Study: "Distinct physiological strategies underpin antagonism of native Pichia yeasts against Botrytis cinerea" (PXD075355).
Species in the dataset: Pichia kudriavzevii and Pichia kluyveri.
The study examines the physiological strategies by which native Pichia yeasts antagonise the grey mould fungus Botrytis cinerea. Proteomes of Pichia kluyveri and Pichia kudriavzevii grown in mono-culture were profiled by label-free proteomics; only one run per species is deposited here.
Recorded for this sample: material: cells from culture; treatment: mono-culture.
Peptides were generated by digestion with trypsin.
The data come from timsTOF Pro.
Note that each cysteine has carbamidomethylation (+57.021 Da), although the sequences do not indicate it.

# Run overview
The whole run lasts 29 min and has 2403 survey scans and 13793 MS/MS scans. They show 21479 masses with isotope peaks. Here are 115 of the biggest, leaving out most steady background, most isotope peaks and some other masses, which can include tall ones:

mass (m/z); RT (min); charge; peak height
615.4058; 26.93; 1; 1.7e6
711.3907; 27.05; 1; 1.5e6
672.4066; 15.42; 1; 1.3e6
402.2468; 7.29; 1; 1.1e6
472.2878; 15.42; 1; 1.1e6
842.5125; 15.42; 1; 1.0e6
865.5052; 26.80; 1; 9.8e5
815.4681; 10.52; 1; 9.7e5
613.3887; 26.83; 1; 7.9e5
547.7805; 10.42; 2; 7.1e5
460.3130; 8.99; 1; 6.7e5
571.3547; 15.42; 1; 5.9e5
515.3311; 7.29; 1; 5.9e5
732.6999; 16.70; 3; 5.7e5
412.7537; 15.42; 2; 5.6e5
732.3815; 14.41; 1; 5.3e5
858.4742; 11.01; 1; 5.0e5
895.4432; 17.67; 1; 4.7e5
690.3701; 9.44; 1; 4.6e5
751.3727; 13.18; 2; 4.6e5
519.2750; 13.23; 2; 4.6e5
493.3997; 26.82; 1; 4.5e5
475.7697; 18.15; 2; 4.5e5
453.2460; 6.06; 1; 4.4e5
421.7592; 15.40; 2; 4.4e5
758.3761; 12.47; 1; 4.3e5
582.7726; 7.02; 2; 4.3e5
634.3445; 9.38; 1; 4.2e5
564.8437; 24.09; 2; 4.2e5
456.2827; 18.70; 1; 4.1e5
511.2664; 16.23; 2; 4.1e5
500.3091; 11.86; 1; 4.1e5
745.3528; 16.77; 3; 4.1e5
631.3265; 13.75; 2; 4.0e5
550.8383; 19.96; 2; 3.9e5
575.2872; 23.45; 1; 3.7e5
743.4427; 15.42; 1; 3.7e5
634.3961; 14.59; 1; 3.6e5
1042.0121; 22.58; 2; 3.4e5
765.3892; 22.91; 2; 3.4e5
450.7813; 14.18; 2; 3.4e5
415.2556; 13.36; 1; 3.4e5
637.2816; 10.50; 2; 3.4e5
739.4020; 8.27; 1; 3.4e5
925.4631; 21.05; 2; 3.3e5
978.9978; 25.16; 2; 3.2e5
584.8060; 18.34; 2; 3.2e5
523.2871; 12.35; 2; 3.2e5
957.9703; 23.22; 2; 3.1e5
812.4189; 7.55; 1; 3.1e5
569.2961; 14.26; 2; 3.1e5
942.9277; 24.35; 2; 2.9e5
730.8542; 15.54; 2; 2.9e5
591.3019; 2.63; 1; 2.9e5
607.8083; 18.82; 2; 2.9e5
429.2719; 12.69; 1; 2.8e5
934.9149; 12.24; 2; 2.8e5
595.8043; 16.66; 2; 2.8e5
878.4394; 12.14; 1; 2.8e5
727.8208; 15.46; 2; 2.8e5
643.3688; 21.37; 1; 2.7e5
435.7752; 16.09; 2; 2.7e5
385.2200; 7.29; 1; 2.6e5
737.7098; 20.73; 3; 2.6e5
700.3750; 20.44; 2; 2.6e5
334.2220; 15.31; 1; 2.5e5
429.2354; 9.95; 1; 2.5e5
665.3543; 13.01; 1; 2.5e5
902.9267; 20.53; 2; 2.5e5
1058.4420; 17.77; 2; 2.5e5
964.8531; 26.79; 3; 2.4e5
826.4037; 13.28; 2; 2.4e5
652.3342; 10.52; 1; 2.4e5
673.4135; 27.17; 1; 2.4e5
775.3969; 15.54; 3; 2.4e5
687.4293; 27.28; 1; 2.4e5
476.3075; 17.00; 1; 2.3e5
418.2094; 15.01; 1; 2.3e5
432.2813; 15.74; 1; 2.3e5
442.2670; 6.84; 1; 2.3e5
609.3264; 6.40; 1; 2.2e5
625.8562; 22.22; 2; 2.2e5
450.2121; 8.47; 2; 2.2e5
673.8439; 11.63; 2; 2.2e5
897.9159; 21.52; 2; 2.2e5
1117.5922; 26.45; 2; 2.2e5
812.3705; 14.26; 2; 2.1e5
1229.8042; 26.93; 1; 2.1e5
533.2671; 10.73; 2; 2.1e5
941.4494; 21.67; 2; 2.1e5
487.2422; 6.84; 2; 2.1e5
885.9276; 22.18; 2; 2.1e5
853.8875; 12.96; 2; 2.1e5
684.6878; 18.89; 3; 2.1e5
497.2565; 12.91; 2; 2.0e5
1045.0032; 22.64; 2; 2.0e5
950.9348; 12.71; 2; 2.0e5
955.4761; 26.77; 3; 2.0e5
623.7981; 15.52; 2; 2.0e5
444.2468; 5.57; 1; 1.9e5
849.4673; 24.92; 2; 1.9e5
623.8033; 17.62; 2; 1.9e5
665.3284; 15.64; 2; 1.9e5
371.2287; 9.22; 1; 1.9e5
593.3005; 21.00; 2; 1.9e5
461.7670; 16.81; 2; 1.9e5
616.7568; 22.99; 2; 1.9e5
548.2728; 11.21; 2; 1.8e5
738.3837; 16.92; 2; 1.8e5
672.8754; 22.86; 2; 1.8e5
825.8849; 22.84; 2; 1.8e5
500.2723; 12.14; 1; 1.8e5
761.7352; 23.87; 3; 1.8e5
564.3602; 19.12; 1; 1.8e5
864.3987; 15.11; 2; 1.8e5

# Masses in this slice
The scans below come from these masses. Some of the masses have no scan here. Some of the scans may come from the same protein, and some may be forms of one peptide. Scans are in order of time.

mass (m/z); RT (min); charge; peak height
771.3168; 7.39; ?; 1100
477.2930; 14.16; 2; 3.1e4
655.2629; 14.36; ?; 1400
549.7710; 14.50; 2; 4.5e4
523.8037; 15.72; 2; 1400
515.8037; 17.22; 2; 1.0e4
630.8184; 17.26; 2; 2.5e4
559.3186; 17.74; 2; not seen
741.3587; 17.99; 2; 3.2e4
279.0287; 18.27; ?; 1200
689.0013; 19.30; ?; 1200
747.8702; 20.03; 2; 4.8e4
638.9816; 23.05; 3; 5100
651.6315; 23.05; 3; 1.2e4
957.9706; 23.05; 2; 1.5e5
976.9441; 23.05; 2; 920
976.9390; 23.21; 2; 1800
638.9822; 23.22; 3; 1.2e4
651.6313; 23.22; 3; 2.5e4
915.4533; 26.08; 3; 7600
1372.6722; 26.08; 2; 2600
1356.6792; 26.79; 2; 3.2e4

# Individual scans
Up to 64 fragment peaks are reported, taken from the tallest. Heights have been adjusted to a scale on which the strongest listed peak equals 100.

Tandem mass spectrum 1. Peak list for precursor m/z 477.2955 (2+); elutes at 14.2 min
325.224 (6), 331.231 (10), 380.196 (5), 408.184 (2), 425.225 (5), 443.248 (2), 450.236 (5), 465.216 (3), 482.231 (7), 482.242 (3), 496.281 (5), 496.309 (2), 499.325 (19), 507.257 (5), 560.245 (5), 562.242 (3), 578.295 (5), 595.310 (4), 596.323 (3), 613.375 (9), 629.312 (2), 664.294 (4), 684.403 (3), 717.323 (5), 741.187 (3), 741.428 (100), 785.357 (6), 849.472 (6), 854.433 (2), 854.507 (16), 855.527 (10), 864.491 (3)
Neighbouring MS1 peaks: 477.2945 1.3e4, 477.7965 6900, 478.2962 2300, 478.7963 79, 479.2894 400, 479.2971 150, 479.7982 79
Fragment ions: y3 +AIK 331.231, y5 +PA 499.325, y6 +N 613.375, y7 +A 684.403, y8 +G 741.428, y9 +I 854.507
Candidates: {"VIGANPAAIK": "99%"}

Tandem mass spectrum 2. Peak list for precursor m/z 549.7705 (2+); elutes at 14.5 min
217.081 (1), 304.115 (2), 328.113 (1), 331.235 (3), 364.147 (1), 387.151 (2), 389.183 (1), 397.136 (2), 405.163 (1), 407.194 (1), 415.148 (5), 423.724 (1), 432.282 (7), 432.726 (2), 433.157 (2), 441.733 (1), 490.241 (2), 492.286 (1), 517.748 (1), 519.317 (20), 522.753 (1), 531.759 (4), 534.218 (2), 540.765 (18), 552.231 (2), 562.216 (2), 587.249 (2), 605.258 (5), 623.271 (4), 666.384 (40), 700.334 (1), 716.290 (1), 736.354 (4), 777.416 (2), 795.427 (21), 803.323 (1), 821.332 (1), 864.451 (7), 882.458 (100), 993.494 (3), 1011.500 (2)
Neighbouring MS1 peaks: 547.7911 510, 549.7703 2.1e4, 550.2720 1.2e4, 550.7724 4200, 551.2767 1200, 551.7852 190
Fragment ions: y3 +AIK 331.235, y4 +T 432.282, y5 +S 519.317, y6 +F 666.384, y7 +E 795.427, y8 +S 882.458, y8^2+ 441.733, y9 +E 1011.500, b2 +SE 217.081, b3 +S 304.115, b4 +E 433.157, y7-18 777.416, y8-18 864.451, y8-18^2+ 432.726, y9-18 993.494, b4-18 415.148, b5-18 562.216, b8-18 821.332, a4 405.163, parent-18^2+ 540.765, int. FSTA 407.194
Candidates: {"SESEFSTAIK": "99%"}

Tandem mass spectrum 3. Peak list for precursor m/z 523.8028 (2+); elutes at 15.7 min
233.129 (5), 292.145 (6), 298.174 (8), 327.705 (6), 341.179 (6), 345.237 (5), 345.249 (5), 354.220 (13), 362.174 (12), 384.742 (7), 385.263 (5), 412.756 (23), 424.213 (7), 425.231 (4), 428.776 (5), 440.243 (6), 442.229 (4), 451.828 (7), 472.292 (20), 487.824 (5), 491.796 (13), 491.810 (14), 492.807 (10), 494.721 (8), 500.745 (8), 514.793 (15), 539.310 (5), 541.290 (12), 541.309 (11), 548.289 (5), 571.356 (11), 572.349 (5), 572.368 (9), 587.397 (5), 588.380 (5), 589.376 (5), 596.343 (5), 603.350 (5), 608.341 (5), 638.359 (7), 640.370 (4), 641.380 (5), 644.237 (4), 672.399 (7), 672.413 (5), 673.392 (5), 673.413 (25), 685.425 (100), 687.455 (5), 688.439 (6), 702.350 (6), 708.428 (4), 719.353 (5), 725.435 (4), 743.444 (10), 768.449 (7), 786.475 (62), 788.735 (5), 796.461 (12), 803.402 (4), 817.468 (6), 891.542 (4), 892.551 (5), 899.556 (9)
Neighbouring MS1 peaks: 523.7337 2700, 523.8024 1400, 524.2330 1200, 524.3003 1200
Fragment ions: y3 +VVK 345.249, y6 +SGV 588.380, y7 +P 685.425, y8 +T 786.475, y9 +I 899.556, b3 +M[+15.9949]IT 362.174, b7 702.350, b3-64 298.174, a2 233.129, parent-18^2+ 514.793
Candidates: {"M[+15.9949]ITPSGVVVK": "98%"}

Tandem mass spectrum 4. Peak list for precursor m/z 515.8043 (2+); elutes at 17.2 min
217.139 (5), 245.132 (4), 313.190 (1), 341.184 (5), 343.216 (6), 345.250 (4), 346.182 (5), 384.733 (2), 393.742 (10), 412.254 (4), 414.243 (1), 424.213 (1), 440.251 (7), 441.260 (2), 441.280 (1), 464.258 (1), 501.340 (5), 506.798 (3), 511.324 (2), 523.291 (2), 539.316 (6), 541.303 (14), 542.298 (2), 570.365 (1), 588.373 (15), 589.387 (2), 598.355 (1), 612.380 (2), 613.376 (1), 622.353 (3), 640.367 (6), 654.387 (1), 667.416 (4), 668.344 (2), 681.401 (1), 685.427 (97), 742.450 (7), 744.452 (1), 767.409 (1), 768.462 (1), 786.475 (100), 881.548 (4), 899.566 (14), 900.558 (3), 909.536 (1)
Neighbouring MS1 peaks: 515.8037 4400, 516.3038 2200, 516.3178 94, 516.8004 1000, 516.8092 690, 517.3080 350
Relative to scan 3, this peptide measures about 16.00 Da lighter. The peaks in common include that scan's y3, y6, y7, y8 and y9. Moved by the same mass: that scan's b3 to 346.182.
Fragment ions: y3 +VVK 345.250, y5 +GV 501.340, y6 +S 588.373, y7 +P 685.427, y7^2+ 343.216, y8 +T 786.475, y8^2+ 393.742, y9 +I 899.566, b2 +MI 245.132, b3 +T 346.182, y6-18 570.365, y7-18 667.416, y8-18 768.462, y8-18^2+ 384.733, y9-18 881.548, y9-18^2+ 441.280, b7-18 668.344, b8-18 767.409, a2 217.139, parent-18^2+ 506.798, int. PSGV 341.184, int. PSGVV 440.251
Candidates: {"MITPSGVVVK": "99%"}

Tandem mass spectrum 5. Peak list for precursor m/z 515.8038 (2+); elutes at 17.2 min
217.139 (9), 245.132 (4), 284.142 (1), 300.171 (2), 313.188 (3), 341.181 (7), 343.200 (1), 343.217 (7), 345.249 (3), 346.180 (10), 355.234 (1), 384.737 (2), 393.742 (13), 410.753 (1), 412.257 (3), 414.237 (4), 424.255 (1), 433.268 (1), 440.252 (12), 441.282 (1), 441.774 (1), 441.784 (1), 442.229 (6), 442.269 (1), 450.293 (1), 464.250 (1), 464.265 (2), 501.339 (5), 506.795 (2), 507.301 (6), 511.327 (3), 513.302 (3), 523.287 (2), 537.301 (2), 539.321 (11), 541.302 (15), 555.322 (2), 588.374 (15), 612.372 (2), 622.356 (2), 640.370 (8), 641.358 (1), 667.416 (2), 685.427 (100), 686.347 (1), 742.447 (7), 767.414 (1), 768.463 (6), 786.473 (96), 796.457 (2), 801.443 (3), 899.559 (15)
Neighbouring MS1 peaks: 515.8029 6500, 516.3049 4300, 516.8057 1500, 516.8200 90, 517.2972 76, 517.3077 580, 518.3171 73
Same precursor as scan 4 and at about the same time. Shared peaks include that scan's y3, y5, y6, y7, y7^2+, y8, y8^2+ and y9.
Fragment ions: y3 +VVK 345.249, y5 +GV 501.339, y6 +S 588.374, y7 +P 685.427, y7^2+ 343.217, y8 +T 786.473, y8^2+ 393.742, y9 +I 899.559, b2 +MI 245.132, b3 +T 346.180, b7 686.347, y7-18 667.416, y8-18 768.463, y8-18^2+ 384.737, y9-18^2+ 441.282, y9-17^2+ 441.774, b8-18 767.414, a2 217.139, parent-18^2+ 506.795, int. PSGV 341.181, int. SGVV 343.200, int. GVVV 355.234, int. PSGVV 440.252, int. PSGVVV 539.321, y9-18^2+ isotope 441.784
Candidates: {"MITPSGVVVK": "99%"}

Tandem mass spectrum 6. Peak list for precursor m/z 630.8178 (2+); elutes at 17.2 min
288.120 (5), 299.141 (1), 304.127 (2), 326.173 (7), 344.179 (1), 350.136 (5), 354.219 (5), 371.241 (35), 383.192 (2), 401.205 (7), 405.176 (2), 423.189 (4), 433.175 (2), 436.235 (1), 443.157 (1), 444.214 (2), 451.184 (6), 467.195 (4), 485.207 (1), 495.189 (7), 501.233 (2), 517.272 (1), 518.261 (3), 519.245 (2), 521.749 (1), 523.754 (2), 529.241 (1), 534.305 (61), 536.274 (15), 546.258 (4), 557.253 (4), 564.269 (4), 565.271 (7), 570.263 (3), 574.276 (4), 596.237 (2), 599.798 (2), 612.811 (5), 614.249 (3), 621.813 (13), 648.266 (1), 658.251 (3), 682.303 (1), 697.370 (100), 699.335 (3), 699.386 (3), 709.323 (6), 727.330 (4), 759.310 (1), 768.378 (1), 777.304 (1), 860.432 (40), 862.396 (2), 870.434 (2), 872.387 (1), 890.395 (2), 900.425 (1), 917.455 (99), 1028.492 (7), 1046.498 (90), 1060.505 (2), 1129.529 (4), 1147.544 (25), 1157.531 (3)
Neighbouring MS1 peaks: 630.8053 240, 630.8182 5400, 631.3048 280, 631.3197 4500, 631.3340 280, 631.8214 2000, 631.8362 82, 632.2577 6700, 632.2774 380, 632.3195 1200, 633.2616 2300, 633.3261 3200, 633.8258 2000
Fragment ions: y3 +PVR 371.241, y4 +Y 534.305, y5 +Y 697.370, y6 +Y 860.432, y7 +G 917.455, y8 +E 1046.498, y8^2+ 523.754, y9 +T 1147.544, y9^2+ 574.276, b3 +LTE 344.179, b4 +G 401.205, b5 +Y 564.269, b6 +Y 727.330, b7 +Y 890.395, y3-17 354.219, y7-17 900.425, y8-18 1028.492, y9-18 1129.529, y9-18^2+ 565.271, b3-18 326.173, b4-18 383.192, b5-18 546.258, b6-18 709.323, b7-18 872.387, a5 536.274, a6 699.335, a7 862.396, parent-18^2+ 621.813, int. TEG 288.120, int. EGY 350.136, int. TEGY 451.184
Candidates: {"LTEGYYYPVR": "99%"}

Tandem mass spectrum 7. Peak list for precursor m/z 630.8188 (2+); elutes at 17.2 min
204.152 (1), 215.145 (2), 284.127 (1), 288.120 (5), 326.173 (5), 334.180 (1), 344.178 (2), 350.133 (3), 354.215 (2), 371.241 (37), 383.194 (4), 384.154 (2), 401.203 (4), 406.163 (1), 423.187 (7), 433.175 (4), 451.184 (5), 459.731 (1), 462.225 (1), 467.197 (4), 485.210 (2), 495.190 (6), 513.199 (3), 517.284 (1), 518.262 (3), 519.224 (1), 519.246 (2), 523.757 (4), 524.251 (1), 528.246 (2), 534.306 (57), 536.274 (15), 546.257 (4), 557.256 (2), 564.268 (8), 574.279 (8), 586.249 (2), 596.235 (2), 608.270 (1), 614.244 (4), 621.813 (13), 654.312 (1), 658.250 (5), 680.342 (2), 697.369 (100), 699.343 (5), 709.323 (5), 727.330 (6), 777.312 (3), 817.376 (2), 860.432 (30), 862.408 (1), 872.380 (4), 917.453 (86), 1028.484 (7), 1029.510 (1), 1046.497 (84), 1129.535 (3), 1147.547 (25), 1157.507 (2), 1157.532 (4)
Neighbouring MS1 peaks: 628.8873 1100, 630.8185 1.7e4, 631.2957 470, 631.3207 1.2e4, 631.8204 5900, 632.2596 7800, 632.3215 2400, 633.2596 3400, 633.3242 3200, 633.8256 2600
The same precursor as scan 6 and at about the same time. Shared peaks include that scan's y4, y5, y6, y7, y8, y8^2+, y9 and y9^2+.
Fragment ions: y3 +PVR 371.241, y4 +Y 534.306, y5 +Y 697.369, y6 +Y 860.432, y7 +G 917.453, y8 +E 1046.497, y8^2+ 523.757, y9 +T 1147.547, y9^2+ 574.279, b3 +LTE 344.178, b4 +G 401.203, b5 +Y 564.268, b6 +Y 727.330, y3-17 354.215, y4-17 517.284, y5-17 680.342, y8-18 1028.484, y9-18 1129.535, b3-18 326.173, b4-18 383.194, b5-18 546.257, b6-18 709.323, b7-18 872.380, a5 536.274, parent-18^2+ 621.813, int. TEG 288.120, int. EGY 350.133, int. GYY 384.154, int. TEGY 451.184, int. EGYY 513.199
Candidates: {"LTEGYYYPVR": "99%"}

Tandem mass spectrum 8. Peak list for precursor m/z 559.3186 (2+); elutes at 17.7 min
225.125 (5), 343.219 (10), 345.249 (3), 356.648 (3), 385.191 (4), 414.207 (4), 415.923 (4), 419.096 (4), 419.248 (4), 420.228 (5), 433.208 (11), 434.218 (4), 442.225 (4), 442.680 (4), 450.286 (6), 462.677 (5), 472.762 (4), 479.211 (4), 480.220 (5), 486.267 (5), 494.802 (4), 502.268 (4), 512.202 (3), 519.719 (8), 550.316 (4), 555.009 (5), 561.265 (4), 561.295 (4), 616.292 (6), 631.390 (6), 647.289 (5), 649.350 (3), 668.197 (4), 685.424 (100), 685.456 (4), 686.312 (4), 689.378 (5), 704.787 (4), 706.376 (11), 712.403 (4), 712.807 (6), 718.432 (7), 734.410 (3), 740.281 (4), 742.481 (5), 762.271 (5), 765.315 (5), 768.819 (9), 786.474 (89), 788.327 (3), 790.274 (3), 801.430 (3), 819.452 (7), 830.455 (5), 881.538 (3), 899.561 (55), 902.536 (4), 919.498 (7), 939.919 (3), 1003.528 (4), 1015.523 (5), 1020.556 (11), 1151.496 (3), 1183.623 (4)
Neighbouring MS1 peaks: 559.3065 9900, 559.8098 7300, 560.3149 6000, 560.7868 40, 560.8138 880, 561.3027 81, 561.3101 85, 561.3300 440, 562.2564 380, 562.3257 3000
Fragment ions: y3 +VVK 345.249, y7 685.424, y7^2+ 343.219, y8 +T 786.474, y9 +I 899.561, y9^2+ 450.286, b4 433.208, y9-18 881.538, parent-18^2+ 550.316
Candidates: {"SMITPSGVVVK": "50%"}

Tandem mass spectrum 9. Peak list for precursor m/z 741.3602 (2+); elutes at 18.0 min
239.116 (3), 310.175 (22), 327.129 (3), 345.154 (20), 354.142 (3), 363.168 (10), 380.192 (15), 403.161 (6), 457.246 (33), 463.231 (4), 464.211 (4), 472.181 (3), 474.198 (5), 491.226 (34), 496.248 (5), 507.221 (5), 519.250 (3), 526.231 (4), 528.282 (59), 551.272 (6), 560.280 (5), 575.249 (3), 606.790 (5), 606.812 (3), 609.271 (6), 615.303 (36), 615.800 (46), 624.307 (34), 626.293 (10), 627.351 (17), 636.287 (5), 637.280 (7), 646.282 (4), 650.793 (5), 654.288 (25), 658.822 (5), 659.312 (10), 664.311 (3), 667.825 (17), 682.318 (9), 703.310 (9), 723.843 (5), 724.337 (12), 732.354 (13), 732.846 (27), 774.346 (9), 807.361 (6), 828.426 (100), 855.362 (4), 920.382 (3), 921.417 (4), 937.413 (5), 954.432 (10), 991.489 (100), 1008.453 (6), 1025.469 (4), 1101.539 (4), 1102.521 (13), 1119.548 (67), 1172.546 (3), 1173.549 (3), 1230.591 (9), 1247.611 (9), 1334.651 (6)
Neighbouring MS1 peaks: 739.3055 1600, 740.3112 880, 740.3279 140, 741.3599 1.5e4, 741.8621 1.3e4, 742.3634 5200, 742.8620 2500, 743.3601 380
Fragment ions: y2 +YK 310.175, y3 +F 457.246, y4 +A 528.282, y5 +V 627.351, y7 +SN 828.426, y8 +Y 991.489, y8^2+ 496.248, y9 +Q 1119.548, y9^2+ 560.280, y10 +Q 1247.611, y10^2+ 624.307, y11 +S 1334.651, y11^2+ 667.825, b3 +FSQ 363.168, b4 +Q 491.226, b5 +Y 654.288, b7 +SN 855.362, b8 +V 954.432, b9 +A 1025.469, b10 +F 1172.546, y9-18 1101.539, y9-17 1102.521, y9-18^2+ 551.272, y10-17 1230.591, y10-18^2+ 615.303, y10-17^2+ 615.800, y11-18^2+ 658.822, y11-17^2+ 659.312, b3-18 345.154, b4-17 474.198, b8-17 937.413, a4 463.231, a5 626.293, parent-18^2+ 732.354, parent-17^2+ 732.846, int. YSNV 464.211, int. SQQY 507.221, b10 isotope 1173.549
Candidates: {"FSQQYSNVAFYK": "99%"}

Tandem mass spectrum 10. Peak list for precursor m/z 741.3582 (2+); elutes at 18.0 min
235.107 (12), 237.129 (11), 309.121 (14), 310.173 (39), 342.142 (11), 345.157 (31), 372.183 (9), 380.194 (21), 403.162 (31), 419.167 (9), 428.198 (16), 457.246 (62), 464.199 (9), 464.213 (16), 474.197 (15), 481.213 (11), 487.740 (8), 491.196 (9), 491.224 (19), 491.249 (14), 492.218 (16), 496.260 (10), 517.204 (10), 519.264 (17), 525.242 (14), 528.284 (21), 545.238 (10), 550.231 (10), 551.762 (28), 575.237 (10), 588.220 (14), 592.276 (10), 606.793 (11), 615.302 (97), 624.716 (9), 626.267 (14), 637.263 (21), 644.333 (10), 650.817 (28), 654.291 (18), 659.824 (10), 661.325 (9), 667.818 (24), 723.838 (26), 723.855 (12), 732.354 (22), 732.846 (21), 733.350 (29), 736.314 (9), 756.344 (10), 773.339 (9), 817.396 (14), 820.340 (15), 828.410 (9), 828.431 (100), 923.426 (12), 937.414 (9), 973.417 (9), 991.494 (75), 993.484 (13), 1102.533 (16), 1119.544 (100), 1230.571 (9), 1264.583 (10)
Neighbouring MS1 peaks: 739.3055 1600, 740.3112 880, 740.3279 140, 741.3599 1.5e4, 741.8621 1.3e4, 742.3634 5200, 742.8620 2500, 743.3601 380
Same precursor as scan 9 and at about the same time. The peaks in common include that scan's b5, y2, y3, y4, y7, y8, y9 and y11^2+.
Fragment ions: y2 +YK 310.173, y3 +F 457.246, y4 +A 528.284, y7 +SNV 828.431, y8 +Y 991.494, y9 +Q 1119.544, y11^2+ +SQ 667.818, b2 +FS 235.107, b4 +QQ 491.224, b5 +Y 654.291, y8-17^2+ 487.740, y9-17 1102.533, y9-17^2+ 551.762, y10-17 1230.571, y10-18^2+ 615.302, b3-18 345.157, b4-17 474.197, b5-17 637.263, b8-17 937.414, parent-18^2+ 732.354, parent-17^2+ 732.846, int. YSNV 464.213, parent-17^2+ isotope 733.350
Candidates: {"FSQQYSNVAFYK": "99%"}

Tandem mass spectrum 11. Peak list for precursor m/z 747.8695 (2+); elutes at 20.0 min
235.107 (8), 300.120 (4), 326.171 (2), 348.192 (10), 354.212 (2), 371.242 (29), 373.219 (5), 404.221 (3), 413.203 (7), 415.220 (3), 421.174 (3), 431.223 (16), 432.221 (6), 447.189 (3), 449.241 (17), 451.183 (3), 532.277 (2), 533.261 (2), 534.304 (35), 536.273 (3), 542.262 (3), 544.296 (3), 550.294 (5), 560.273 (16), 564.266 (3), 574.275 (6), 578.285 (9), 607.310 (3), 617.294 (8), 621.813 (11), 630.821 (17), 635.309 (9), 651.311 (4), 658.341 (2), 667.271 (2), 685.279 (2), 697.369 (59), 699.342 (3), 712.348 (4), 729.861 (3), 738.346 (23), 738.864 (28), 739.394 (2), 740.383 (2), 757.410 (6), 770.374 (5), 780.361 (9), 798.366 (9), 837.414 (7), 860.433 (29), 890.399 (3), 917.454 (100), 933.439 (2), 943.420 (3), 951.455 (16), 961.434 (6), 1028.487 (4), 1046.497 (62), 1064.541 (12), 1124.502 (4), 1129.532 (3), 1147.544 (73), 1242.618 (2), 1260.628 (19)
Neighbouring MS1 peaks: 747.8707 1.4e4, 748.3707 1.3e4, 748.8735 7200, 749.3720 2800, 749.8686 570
Compared with scan 7, this peptide measures about 234.10 Da heavier. Shared peaks include scan 7's y3, y4, y5, y6, y7, y8, y9 and y9^2+. Shifted by that mass: scan 7's b3 to 578.285 (b5 here), b4 to 635.309 (b6 here), b5 to 798.366 (b7 here), b6 to 961.434 (b8 here).
Fragment ions: y3 +PVR 371.242, y4 +Y 534.304, y5 +Y 697.369, y6 +Y 860.433, y7 +G 917.454, y8 +E 1046.497, y9 +T 1147.544, y9^2+ 574.275, y10 +L 1260.628, y10^2+ 630.821, y11^2+ +Y 712.348, b2 +AY 235.107, b3 +L 348.192, b4 +T 449.241, b5 +E 578.285, b6 +G 635.309, b7 +Y 798.366, b8 +Y 961.434, b9 +Y 1124.502, y3-17 354.212, y8-18 1028.487, y9-18 1129.532, y10-18 1242.618, y10-18^2+ 621.813, b5-18 560.273, b6-18 617.294, b7-18 780.361, b8-18 943.420, a6 607.310, a7 770.374, a8 933.439, parent-18^2+ 738.864, int. TEGY 451.183
Candidates: {"AYLTEGYYYPVR": "99%"}

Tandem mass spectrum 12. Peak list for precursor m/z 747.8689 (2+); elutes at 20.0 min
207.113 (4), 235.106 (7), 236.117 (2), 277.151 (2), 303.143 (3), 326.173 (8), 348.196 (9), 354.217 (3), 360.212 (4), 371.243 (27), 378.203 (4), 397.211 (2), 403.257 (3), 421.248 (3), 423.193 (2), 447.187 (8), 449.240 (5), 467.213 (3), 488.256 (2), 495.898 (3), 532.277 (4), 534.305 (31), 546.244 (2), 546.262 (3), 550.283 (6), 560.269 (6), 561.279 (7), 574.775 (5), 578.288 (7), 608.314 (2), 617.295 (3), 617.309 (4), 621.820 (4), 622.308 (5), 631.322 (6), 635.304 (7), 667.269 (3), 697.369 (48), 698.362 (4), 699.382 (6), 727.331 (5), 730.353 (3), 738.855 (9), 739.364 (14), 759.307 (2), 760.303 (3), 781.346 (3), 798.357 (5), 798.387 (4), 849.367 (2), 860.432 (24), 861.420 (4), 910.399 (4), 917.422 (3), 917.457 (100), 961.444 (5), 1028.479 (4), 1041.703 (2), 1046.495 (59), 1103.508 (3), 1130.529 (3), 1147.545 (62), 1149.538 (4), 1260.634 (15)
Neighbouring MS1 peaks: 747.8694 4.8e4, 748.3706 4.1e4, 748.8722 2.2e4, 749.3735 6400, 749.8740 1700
The same precursor as scan 11 and at about the same time. The peaks in common include scan 11's y3, y4, y5, y6, y7, y8, y9 and y10.
Fragment ions: y3 +PVR 371.243, y4 +Y 534.305, y5 +Y 697.369, y6 +Y 860.432, y7 +G 917.457, y8 +E 1046.495, y9 +T 1147.545, y10 +L 1260.634, b2 +AY 235.106, b3 +L 348.196, b4 +T 449.240, b5 +E 578.288, b6 +G 635.304, b7 +Y 798.357, b8 +Y 961.444, y3-17 354.217, y8-18 1028.479, y9-17 1130.529, y10-18^2+ 621.820, y10-17^2+ 622.308, b5-18 560.269, b6-18 617.295, a2 207.113, a4 421.248, parent-18^2+ 738.855, parent-17^2+ 739.364, int. YLT 378.203
Candidates: {"AYLTEGYYYPVR": "99%"}

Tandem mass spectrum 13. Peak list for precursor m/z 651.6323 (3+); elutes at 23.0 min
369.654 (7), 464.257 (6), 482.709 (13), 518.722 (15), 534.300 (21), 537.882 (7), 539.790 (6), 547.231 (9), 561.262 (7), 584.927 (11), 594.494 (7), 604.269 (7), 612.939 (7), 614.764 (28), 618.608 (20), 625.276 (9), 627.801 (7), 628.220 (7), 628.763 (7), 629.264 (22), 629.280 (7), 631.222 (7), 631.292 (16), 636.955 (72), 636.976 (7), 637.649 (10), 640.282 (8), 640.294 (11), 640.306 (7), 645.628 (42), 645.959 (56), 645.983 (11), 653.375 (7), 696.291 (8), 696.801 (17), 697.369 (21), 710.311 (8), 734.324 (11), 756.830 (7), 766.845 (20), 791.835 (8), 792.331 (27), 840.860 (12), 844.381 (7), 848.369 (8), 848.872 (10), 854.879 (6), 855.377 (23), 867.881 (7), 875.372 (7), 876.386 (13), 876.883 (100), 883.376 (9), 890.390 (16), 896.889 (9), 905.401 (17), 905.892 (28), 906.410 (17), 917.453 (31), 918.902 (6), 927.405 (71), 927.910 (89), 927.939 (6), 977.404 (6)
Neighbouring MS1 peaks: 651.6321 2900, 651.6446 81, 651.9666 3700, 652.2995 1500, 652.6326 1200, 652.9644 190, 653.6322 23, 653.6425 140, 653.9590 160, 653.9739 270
Fragment ions: y4 534.300, y5 +Y 697.369, y7 +GY 917.453, y12^2+ 766.845, y13^2+ +Y 848.369, y14^2+ +G 876.883, y14^3+ 584.927, y15^2+ +T 927.405, y15^3+ 618.608, y14-18^2+ 867.881, y15-17^2+ 918.902, parent-18^3+ 645.628, parent-17^3+ 645.959, y13^2+ isotope 848.872, y15^2+ isotope 927.910
Candidates: {"VTGYAYLTEGYYYPVR + a calcium ion in place of two protons (+37.947 Da) (site open)": "40%"}

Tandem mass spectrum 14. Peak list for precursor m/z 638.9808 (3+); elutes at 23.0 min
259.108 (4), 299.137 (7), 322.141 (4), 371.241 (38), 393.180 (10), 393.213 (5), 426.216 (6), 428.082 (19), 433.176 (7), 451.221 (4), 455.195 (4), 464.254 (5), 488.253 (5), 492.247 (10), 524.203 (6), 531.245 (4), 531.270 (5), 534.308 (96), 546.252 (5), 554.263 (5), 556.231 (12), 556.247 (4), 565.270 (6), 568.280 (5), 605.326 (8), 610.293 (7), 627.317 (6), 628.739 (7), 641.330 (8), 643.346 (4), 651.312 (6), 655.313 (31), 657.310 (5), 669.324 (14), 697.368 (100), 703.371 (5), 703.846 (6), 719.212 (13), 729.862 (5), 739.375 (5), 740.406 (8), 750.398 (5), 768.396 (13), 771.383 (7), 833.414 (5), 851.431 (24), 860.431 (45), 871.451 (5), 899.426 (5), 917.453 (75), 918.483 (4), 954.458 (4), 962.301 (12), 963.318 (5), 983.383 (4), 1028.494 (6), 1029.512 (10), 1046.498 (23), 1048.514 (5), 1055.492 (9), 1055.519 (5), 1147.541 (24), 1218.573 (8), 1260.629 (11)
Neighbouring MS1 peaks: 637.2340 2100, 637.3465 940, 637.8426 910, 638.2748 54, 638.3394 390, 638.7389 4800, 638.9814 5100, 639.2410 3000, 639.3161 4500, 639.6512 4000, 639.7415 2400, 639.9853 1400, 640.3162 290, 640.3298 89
Against scan 11, the neutral mass is about 420.20 Da heavier. Shared peaks include scan 11's y3, y4, y5, y6, y7, y8, y9 and y10. Moved by the same mass: scan 11's b2 to 655.313 (b6 here), b3 to 768.396 (b7 here), b7 to 1218.573 (b11 here).
Fragment ions: y3 +PVR 371.241, y4 +Y 534.308, y5 +Y 697.368, y6 +Y 860.431, y7 +G 917.453, y8 +E 1046.498, y9 +T 1147.541, y10 +L 1260.629, b5 492.247, b6 +Y 655.313, b7 +L 768.396, b11 1218.573, y8-18 1028.494, y9-18^2+ 565.270, y15-18^2+ 899.426, b8-18 851.431, a5 464.254, a6 627.317, int. TGY 322.141, int. TGYA 393.180, int. GYAY 455.195
Candidates: {"VTGYAYLTEGYYYPVR": "99%"}

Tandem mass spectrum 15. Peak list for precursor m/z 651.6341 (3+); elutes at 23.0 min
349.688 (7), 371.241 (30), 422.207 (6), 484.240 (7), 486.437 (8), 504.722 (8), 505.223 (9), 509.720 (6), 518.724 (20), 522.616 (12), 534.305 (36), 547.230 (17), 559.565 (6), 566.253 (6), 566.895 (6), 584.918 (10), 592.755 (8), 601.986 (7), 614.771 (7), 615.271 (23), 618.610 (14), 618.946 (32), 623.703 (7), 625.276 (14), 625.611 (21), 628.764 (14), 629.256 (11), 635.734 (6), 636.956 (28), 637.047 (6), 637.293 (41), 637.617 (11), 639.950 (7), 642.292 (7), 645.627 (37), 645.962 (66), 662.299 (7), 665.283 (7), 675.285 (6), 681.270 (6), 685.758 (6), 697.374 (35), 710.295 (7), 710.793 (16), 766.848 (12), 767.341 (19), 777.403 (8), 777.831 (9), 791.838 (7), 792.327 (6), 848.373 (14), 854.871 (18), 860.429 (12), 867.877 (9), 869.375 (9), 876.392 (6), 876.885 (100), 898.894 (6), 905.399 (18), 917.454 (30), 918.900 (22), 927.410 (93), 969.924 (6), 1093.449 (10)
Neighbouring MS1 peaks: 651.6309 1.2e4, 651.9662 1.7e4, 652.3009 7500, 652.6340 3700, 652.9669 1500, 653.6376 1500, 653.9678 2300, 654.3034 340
Against scan 14, the neutral mass is about 37.96 Da heavier. Shared peaks include that scan's y3, y4, y5, y6 and y7.
Fragment ions: y3 +PVR 371.241, y4 +Y 534.305, y5 +Y 697.374, y6 +Y 860.429, y7 +G 917.454, y12^2+ 766.848, y13^2+ +Y 848.373, y14^2+ +G 876.885, y15^2+ +T 927.410, y15^3+ 618.610, b10 1093.449, y6-17^2+ 422.207, y14-18^2+ 867.877, y15-17^2+ 918.900, b6-18 637.293, parent-18^3+ 645.627, parent-17^3+ 645.962
Candidates: {"VTGYAYLTEGYYYPVR and a potassium ion in place of a proton (+37.956 Da), position not fixed by the fragments": "90%"}

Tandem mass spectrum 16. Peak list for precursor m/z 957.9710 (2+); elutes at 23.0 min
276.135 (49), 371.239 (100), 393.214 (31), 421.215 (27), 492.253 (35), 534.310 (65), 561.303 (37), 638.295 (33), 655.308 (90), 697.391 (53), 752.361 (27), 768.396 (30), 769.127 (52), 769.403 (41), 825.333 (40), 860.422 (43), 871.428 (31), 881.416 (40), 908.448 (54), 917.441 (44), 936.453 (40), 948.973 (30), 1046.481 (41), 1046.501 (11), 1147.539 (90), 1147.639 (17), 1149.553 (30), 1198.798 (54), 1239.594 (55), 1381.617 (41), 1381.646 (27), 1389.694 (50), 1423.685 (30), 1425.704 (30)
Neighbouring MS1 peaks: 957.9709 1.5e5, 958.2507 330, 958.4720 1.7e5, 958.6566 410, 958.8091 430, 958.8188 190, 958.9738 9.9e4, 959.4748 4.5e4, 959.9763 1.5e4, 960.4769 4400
The same neutral mass as scan 14, at another charge and at about the same time. Shared peaks include that scan's b6, b7, y3, y4, y6, y7, y8 and y9.
Fragment ions: y3 +PVR 371.239, y4 +Y 534.310, y6 +YY 860.422, y7 +G 917.441, y8 +E 1046.501, y9 +T 1147.539, y11 +YL 1423.685, y15^2+ 908.448, b4 421.215, b5 +A 492.253, b6 +Y 655.308, b7 +L 768.396, b12 1381.617, a4 393.214, parent-18^2+ 948.973
Candidates: {"VTGYAYLTEGYYYPVR": "99%"}

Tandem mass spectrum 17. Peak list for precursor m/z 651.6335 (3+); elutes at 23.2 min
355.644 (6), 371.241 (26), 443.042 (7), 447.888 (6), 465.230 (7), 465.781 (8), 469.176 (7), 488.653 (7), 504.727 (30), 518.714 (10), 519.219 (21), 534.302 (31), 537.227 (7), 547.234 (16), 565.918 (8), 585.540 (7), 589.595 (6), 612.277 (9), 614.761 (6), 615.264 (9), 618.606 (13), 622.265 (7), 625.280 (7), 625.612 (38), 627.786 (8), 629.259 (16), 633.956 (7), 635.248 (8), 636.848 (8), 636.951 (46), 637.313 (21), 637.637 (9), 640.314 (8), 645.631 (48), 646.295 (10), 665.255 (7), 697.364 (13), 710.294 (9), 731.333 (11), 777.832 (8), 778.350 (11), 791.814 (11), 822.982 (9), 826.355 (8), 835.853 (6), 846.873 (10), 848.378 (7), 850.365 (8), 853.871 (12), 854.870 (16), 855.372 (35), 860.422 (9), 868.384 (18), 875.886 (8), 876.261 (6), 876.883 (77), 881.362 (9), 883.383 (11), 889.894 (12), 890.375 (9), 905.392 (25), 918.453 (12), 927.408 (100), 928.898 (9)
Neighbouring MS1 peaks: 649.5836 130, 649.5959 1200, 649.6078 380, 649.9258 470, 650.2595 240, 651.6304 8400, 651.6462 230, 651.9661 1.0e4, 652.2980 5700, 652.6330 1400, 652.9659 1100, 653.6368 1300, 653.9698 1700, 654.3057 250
Same precursor as scan 15 and at about the same time. Recurring here: that scan's y3, y4, y5, y6, y13^2+, y14^2+, y15^2+ and y15^3+.
Fragment ions: y3 +PVR 371.241, y4 +Y 534.302, y5 +Y 697.364, y6 +Y 860.422, y11^2+ 731.333, y13^2+ +YA 848.378, y13^3+ 565.918, y14^2+ +G 876.883, y15^2+ +T 927.408, y15^3+ 618.606, y14-17^2+ 868.384, parent-18^3+ 645.631
Candidates: {"VTGYAYLTEGYYYPVR, carrying a potassium ion in place of a proton (+37.956 Da) at an undetermined site": "90%"}

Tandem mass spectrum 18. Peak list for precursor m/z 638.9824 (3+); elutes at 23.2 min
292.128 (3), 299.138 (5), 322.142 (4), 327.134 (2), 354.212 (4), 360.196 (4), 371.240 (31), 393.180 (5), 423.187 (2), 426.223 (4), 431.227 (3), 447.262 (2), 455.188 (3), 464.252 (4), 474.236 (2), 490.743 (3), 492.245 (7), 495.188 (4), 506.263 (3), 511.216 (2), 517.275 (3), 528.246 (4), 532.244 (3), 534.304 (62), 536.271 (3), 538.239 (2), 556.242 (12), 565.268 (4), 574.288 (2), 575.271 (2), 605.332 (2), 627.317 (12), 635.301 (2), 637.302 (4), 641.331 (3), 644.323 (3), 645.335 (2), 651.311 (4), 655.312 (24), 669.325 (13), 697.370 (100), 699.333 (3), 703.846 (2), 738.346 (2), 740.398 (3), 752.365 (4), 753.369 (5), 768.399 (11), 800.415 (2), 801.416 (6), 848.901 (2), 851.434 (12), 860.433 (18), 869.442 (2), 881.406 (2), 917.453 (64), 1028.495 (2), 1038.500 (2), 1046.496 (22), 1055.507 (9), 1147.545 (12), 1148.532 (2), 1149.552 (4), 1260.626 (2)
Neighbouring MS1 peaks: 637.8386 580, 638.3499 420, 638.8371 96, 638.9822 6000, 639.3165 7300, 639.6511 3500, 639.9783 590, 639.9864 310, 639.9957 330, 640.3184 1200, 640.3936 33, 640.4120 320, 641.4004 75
The same neutral mass as scan 16, in a different charge state and at about the same time. Recurring here: scan 16's b6, b7, y3, y4, y6, y7, y8 and y9.
Fragment ions: y3 +PVR 371.240, y4 +Y 534.304, y5 +Y 697.370, y6 +Y 860.433, y7 +G 917.453, y8 +E 1046.496, y9 +T 1147.545, y10 +L 1260.626, b5 492.245, b6 +Y 655.312, b7 +L 768.399, b8 +T 869.442, b10 +EG 1055.507, y3-17 354.212, y4-17 517.275, y8-18 1028.495, y9-18^2+ 565.268, y14-18^2+ 848.901, b5-18 474.236, b6-18 637.302, b8-18 851.434, a5 464.252, a6 627.317, a7 740.398, int. GYA 292.128, int. YY-28 299.138, int. TGY 322.142, int. YY 327.134, int. TGYA 393.180
Candidates: {"VTGYAYLTEGYYYPVR": "99%"}

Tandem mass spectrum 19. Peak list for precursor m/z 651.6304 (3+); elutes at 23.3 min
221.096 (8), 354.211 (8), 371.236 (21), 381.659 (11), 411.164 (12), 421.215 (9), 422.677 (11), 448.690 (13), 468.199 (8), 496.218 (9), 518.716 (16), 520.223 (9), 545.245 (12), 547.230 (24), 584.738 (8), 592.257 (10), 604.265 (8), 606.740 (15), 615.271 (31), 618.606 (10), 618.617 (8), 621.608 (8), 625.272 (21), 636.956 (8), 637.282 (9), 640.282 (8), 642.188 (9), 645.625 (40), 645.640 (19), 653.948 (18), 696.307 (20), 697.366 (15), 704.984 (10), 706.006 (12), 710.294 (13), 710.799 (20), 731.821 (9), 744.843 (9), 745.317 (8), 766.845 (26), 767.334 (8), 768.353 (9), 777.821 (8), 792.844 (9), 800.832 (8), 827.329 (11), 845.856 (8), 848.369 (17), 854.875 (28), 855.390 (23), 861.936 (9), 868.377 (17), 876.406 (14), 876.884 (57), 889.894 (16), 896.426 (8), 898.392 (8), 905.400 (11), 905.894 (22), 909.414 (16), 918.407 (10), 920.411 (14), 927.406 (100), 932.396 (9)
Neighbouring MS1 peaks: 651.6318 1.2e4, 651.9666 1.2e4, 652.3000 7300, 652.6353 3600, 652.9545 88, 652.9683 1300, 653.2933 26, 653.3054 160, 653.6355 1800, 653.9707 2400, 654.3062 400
Fragment ions: y3 +PVR 371.236, y5 +YY 697.366, y12^2+ 766.845, y13^2+ +Y 848.369, y14^2+ +G 876.884, y15^2+ +T 927.406, y15^3+ 618.606, b4 421.215, y3-17 354.211, y9-17^2+ 584.738, y14-17^2+ 868.377, y15-18^2+ 918.407, parent-18^3+ 645.625
Candidates: {"VTGYAYLTEGYYYPVR with a calcium ion in place of two protons (+37.947 Da) (unlocalised)": "40%"}

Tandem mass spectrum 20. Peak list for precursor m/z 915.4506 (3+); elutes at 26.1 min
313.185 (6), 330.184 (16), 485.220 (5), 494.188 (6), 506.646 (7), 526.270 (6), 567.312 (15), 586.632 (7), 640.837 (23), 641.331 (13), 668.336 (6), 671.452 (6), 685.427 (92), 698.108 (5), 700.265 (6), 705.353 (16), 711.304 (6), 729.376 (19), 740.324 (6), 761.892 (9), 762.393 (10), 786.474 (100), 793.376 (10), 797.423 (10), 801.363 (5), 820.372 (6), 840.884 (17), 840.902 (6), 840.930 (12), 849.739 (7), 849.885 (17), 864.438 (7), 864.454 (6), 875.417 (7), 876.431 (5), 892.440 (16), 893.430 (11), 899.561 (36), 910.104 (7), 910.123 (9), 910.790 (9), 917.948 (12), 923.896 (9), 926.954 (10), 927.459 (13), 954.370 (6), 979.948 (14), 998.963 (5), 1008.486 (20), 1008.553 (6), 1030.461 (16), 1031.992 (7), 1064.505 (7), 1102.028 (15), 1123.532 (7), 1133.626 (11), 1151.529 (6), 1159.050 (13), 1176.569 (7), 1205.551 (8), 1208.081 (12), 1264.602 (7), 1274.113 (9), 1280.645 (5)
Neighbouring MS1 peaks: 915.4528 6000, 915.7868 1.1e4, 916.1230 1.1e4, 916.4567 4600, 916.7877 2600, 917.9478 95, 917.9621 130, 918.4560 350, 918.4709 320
Against scan 3, the neutral mass is about 1697.74 Da heavier. The peaks in common include that scan's y7, y8 and y9.
Fragment ions: y7 685.427, y8 +T 786.474, y9 +I 899.561, y11 +SM[+15.9949] 1133.626, y11^2+ 567.312, y12 +M[+15.9949] 1280.645, y12^2+ 640.837, y13^2+ +E 705.353, y14^2+ +L 761.892, y15^2+ +A 797.423, y16^2+ +S 840.930, y18^2+ +GD 926.954, y19^2+ +Y 1008.486, y22^2+ +VNW 1208.081, b3 +VVM 330.184, b6 +VNW 729.376, b7 +Y 892.440, b9 +GD 1064.505, b10 +S 1151.529, y18-18^2+ 917.948, y23-18^2+ 1264.602, b5-17 526.270, b7-17 875.417, b11-17 1205.551, a10 1123.532, y14^2+ isotope 762.393, y18^2+ isotope 927.459
Candidates: {"VVMVNWYGDSALEM[+15.9949]SM[+15.9949]ITPSGVVVK": "99%"}

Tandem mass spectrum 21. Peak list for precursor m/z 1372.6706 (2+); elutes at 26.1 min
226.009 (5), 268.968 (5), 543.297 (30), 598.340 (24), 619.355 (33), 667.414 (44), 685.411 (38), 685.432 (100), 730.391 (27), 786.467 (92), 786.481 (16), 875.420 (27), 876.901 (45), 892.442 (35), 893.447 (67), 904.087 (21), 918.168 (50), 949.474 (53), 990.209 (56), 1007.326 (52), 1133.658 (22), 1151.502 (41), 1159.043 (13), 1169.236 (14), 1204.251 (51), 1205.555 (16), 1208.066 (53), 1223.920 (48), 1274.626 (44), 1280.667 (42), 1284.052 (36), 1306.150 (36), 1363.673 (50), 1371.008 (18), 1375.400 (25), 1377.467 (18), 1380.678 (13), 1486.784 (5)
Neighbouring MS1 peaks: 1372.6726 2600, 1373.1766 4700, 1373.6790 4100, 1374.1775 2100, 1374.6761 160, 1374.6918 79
Same neutral mass as scan 20, in a different charge state and at about the same time. The peaks in common include that scan's b7, y7, y8, y12 and y22^2+.
Fragment ions: y7 685.432, y8 +T 786.467, y12 1280.667, y22^2+ 1208.066, b5 543.297, b7 +WY 892.442, b8 +G 949.474, b10 +DS 1151.502, y7-18 667.414, b7-17 875.420, parent-18^2+ 1363.673
Candidates: {"VVMVNWYGDSALEM[+15.9949]SM[+15.9949]ITPSGVVVK": "90%"}

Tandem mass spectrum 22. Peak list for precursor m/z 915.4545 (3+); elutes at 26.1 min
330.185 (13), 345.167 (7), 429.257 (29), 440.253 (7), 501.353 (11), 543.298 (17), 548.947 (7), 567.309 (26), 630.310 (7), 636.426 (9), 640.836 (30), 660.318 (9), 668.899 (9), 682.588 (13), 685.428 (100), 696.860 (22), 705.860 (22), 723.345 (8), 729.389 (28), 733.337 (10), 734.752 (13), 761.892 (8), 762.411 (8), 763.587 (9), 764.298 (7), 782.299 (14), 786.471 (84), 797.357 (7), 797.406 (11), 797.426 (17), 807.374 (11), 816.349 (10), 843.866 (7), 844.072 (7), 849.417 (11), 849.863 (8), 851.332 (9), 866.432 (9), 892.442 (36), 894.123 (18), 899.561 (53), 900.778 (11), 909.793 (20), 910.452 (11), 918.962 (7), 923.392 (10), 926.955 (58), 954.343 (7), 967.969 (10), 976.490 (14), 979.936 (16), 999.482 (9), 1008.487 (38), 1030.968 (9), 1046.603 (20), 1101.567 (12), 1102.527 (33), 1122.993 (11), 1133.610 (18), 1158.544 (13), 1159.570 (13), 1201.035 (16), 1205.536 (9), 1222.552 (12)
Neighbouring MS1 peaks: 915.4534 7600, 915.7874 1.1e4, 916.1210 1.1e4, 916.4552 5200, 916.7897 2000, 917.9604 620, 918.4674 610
Same precursor as scan 20 and at about the same time. The peaks in common include scan 20's y9, y11, y11^2+, y12^2+, y14^2+, y15^2+, y18^2+ and y19^2+.
Fragment ions: y7 685.428, y8 +T 786.471, y9 +I 899.561, y10 +M[+15.9949] 1046.603, y11 +S 1133.610, y11^2+ 567.309, y12^2+ +M[+15.9949] 640.836, y14^2+ +LE 761.892, y15^2+ +A 797.406, y18^2+ +GDS 926.955, y19^2+ +Y 1008.487, y21^2+ +NW 1158.544, b3 +VVM 330.185, b4 +V 429.257, b5 +N 543.298, b6 +W 729.389, b7 +Y 892.442, b11 1222.552, y19-64^2+ 976.490, y19-18^2+ 999.482, b11-17 1205.536, parent-64^3+ 894.123, int. PSGVV 440.253
Candidates: {"VVMVNWYGDSALEM[+15.9949]SM[+15.9949]ITPSGVVVK": "99%"}

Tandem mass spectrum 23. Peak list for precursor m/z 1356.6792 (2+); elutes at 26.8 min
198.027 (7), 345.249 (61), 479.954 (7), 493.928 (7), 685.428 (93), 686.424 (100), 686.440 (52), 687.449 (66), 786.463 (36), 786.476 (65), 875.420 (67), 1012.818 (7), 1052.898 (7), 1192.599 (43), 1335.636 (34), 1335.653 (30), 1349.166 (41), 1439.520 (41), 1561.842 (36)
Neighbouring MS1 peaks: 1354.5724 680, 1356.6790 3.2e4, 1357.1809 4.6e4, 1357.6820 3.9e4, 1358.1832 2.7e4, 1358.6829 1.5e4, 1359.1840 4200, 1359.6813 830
Relative to scan 4, the neutral mass is about 1681.75 Da heavier. Recurring here: scan 4's y3, y7 and y8.
Fragment ions: y3 +VVK 345.249, y7 685.428, y8 +T 786.476, y15 1561.842, b12 1335.636, b7-17 875.420
Candidates: {"VVMVNWYGDSALEMSMITPSGVVVK": "60%"}

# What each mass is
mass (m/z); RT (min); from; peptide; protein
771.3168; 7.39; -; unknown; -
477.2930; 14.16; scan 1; VIGANPAAIK; Thioredoxin (A0A099P8I3)
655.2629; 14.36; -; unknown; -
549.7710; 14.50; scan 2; SESEFSTAIK; Thioredoxin (A0A099P8I3)
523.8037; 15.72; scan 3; M[+15.9949]ITPSGVVVK; Flocculation protein FLO10 (A0A1V2LS79)
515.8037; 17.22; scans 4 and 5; MITPSGVVVK; Flocculation protein FLO10 (A0A1V2LS79)
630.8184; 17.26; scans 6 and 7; LTEGYYYPVR; Flocculation protein FLO10 (A0A1V2LS79)
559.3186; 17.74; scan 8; SMITPSGVVVK (only a guess); Flocculation protein FLO10 (A0A1V2LS79), if the peptide is right
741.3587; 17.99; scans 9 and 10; FSQQYSNVAFYK; Thioredoxin (A0A099P8I3)
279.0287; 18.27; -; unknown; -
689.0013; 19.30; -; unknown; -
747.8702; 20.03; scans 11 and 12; AYLTEGYYYPVR; Flocculation protein FLO10 (A0A1V2LS79)
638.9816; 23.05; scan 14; VTGYAYLTEGYYYPVR; Flocculation protein FLO10 (A0A1V2LS79)
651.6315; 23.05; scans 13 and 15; VTGYAYLTEGYYYPVR + a potassium ion in place of a proton (+37.956 Da) (site open); Flocculation protein FLO10 (A0A1V2LS79)
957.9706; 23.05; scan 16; VTGYAYLTEGYYYPVR; Flocculation protein FLO10 (A0A1V2LS79)
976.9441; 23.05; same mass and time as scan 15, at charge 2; VTGYAYLTEGYYYPVR with a potassium ion in place of a proton (+37.956 Da) (unlocalised); Flocculation protein FLO10 (A0A1V2LS79)
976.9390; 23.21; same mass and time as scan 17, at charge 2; VTGYAYLTEGYYYPVR and a potassium ion in place of a proton (+37.956 Da), position not fixed by the fragments; Flocculation protein FLO10 (A0A1V2LS79)
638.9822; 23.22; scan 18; VTGYAYLTEGYYYPVR; Flocculation protein FLO10 (A0A1V2LS79)
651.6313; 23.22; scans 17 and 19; VTGYAYLTEGYYYPVR plus a potassium ion in place of a proton (+37.956 Da), site not determined; Flocculation protein FLO10 (A0A1V2LS79)
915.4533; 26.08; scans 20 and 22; VVMVNWYGDSALEM[+15.9949]SM[+15.9949]ITPSGVVVK; Flocculation protein FLO10 (A0A1V2LS79)
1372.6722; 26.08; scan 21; VVMVNWYGDSALEM[+15.9949]SM[+15.9949]ITPSGVVVK; Flocculation protein FLO10 (A0A1V2LS79)
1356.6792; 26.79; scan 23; VVMVNWYGDSALEMSMITPSGVVVK (uncertain); Flocculation protein FLO10 (A0A1V2LS79), if the peptide is right

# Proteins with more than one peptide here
- Scans 1, 2, 9 and 10: 3 peptides of Thioredoxin (C5L36_0C02810, A0A099P8I3). These scans cover residues 48-57, 84-95 and 128-137 of its 144 residues.
- Scans 3, 4, 5, 6, 7, 11, 12, 14, 15, 16, 17, 18, 20, 21 and 22: 5 peptides of Flocculation protein FLO10 (BOH78_1207, A0A1V2LS79). These scans cover residues 483-523 of its 693 residues. Scans 8, 13, 19 and 23 may belong here too.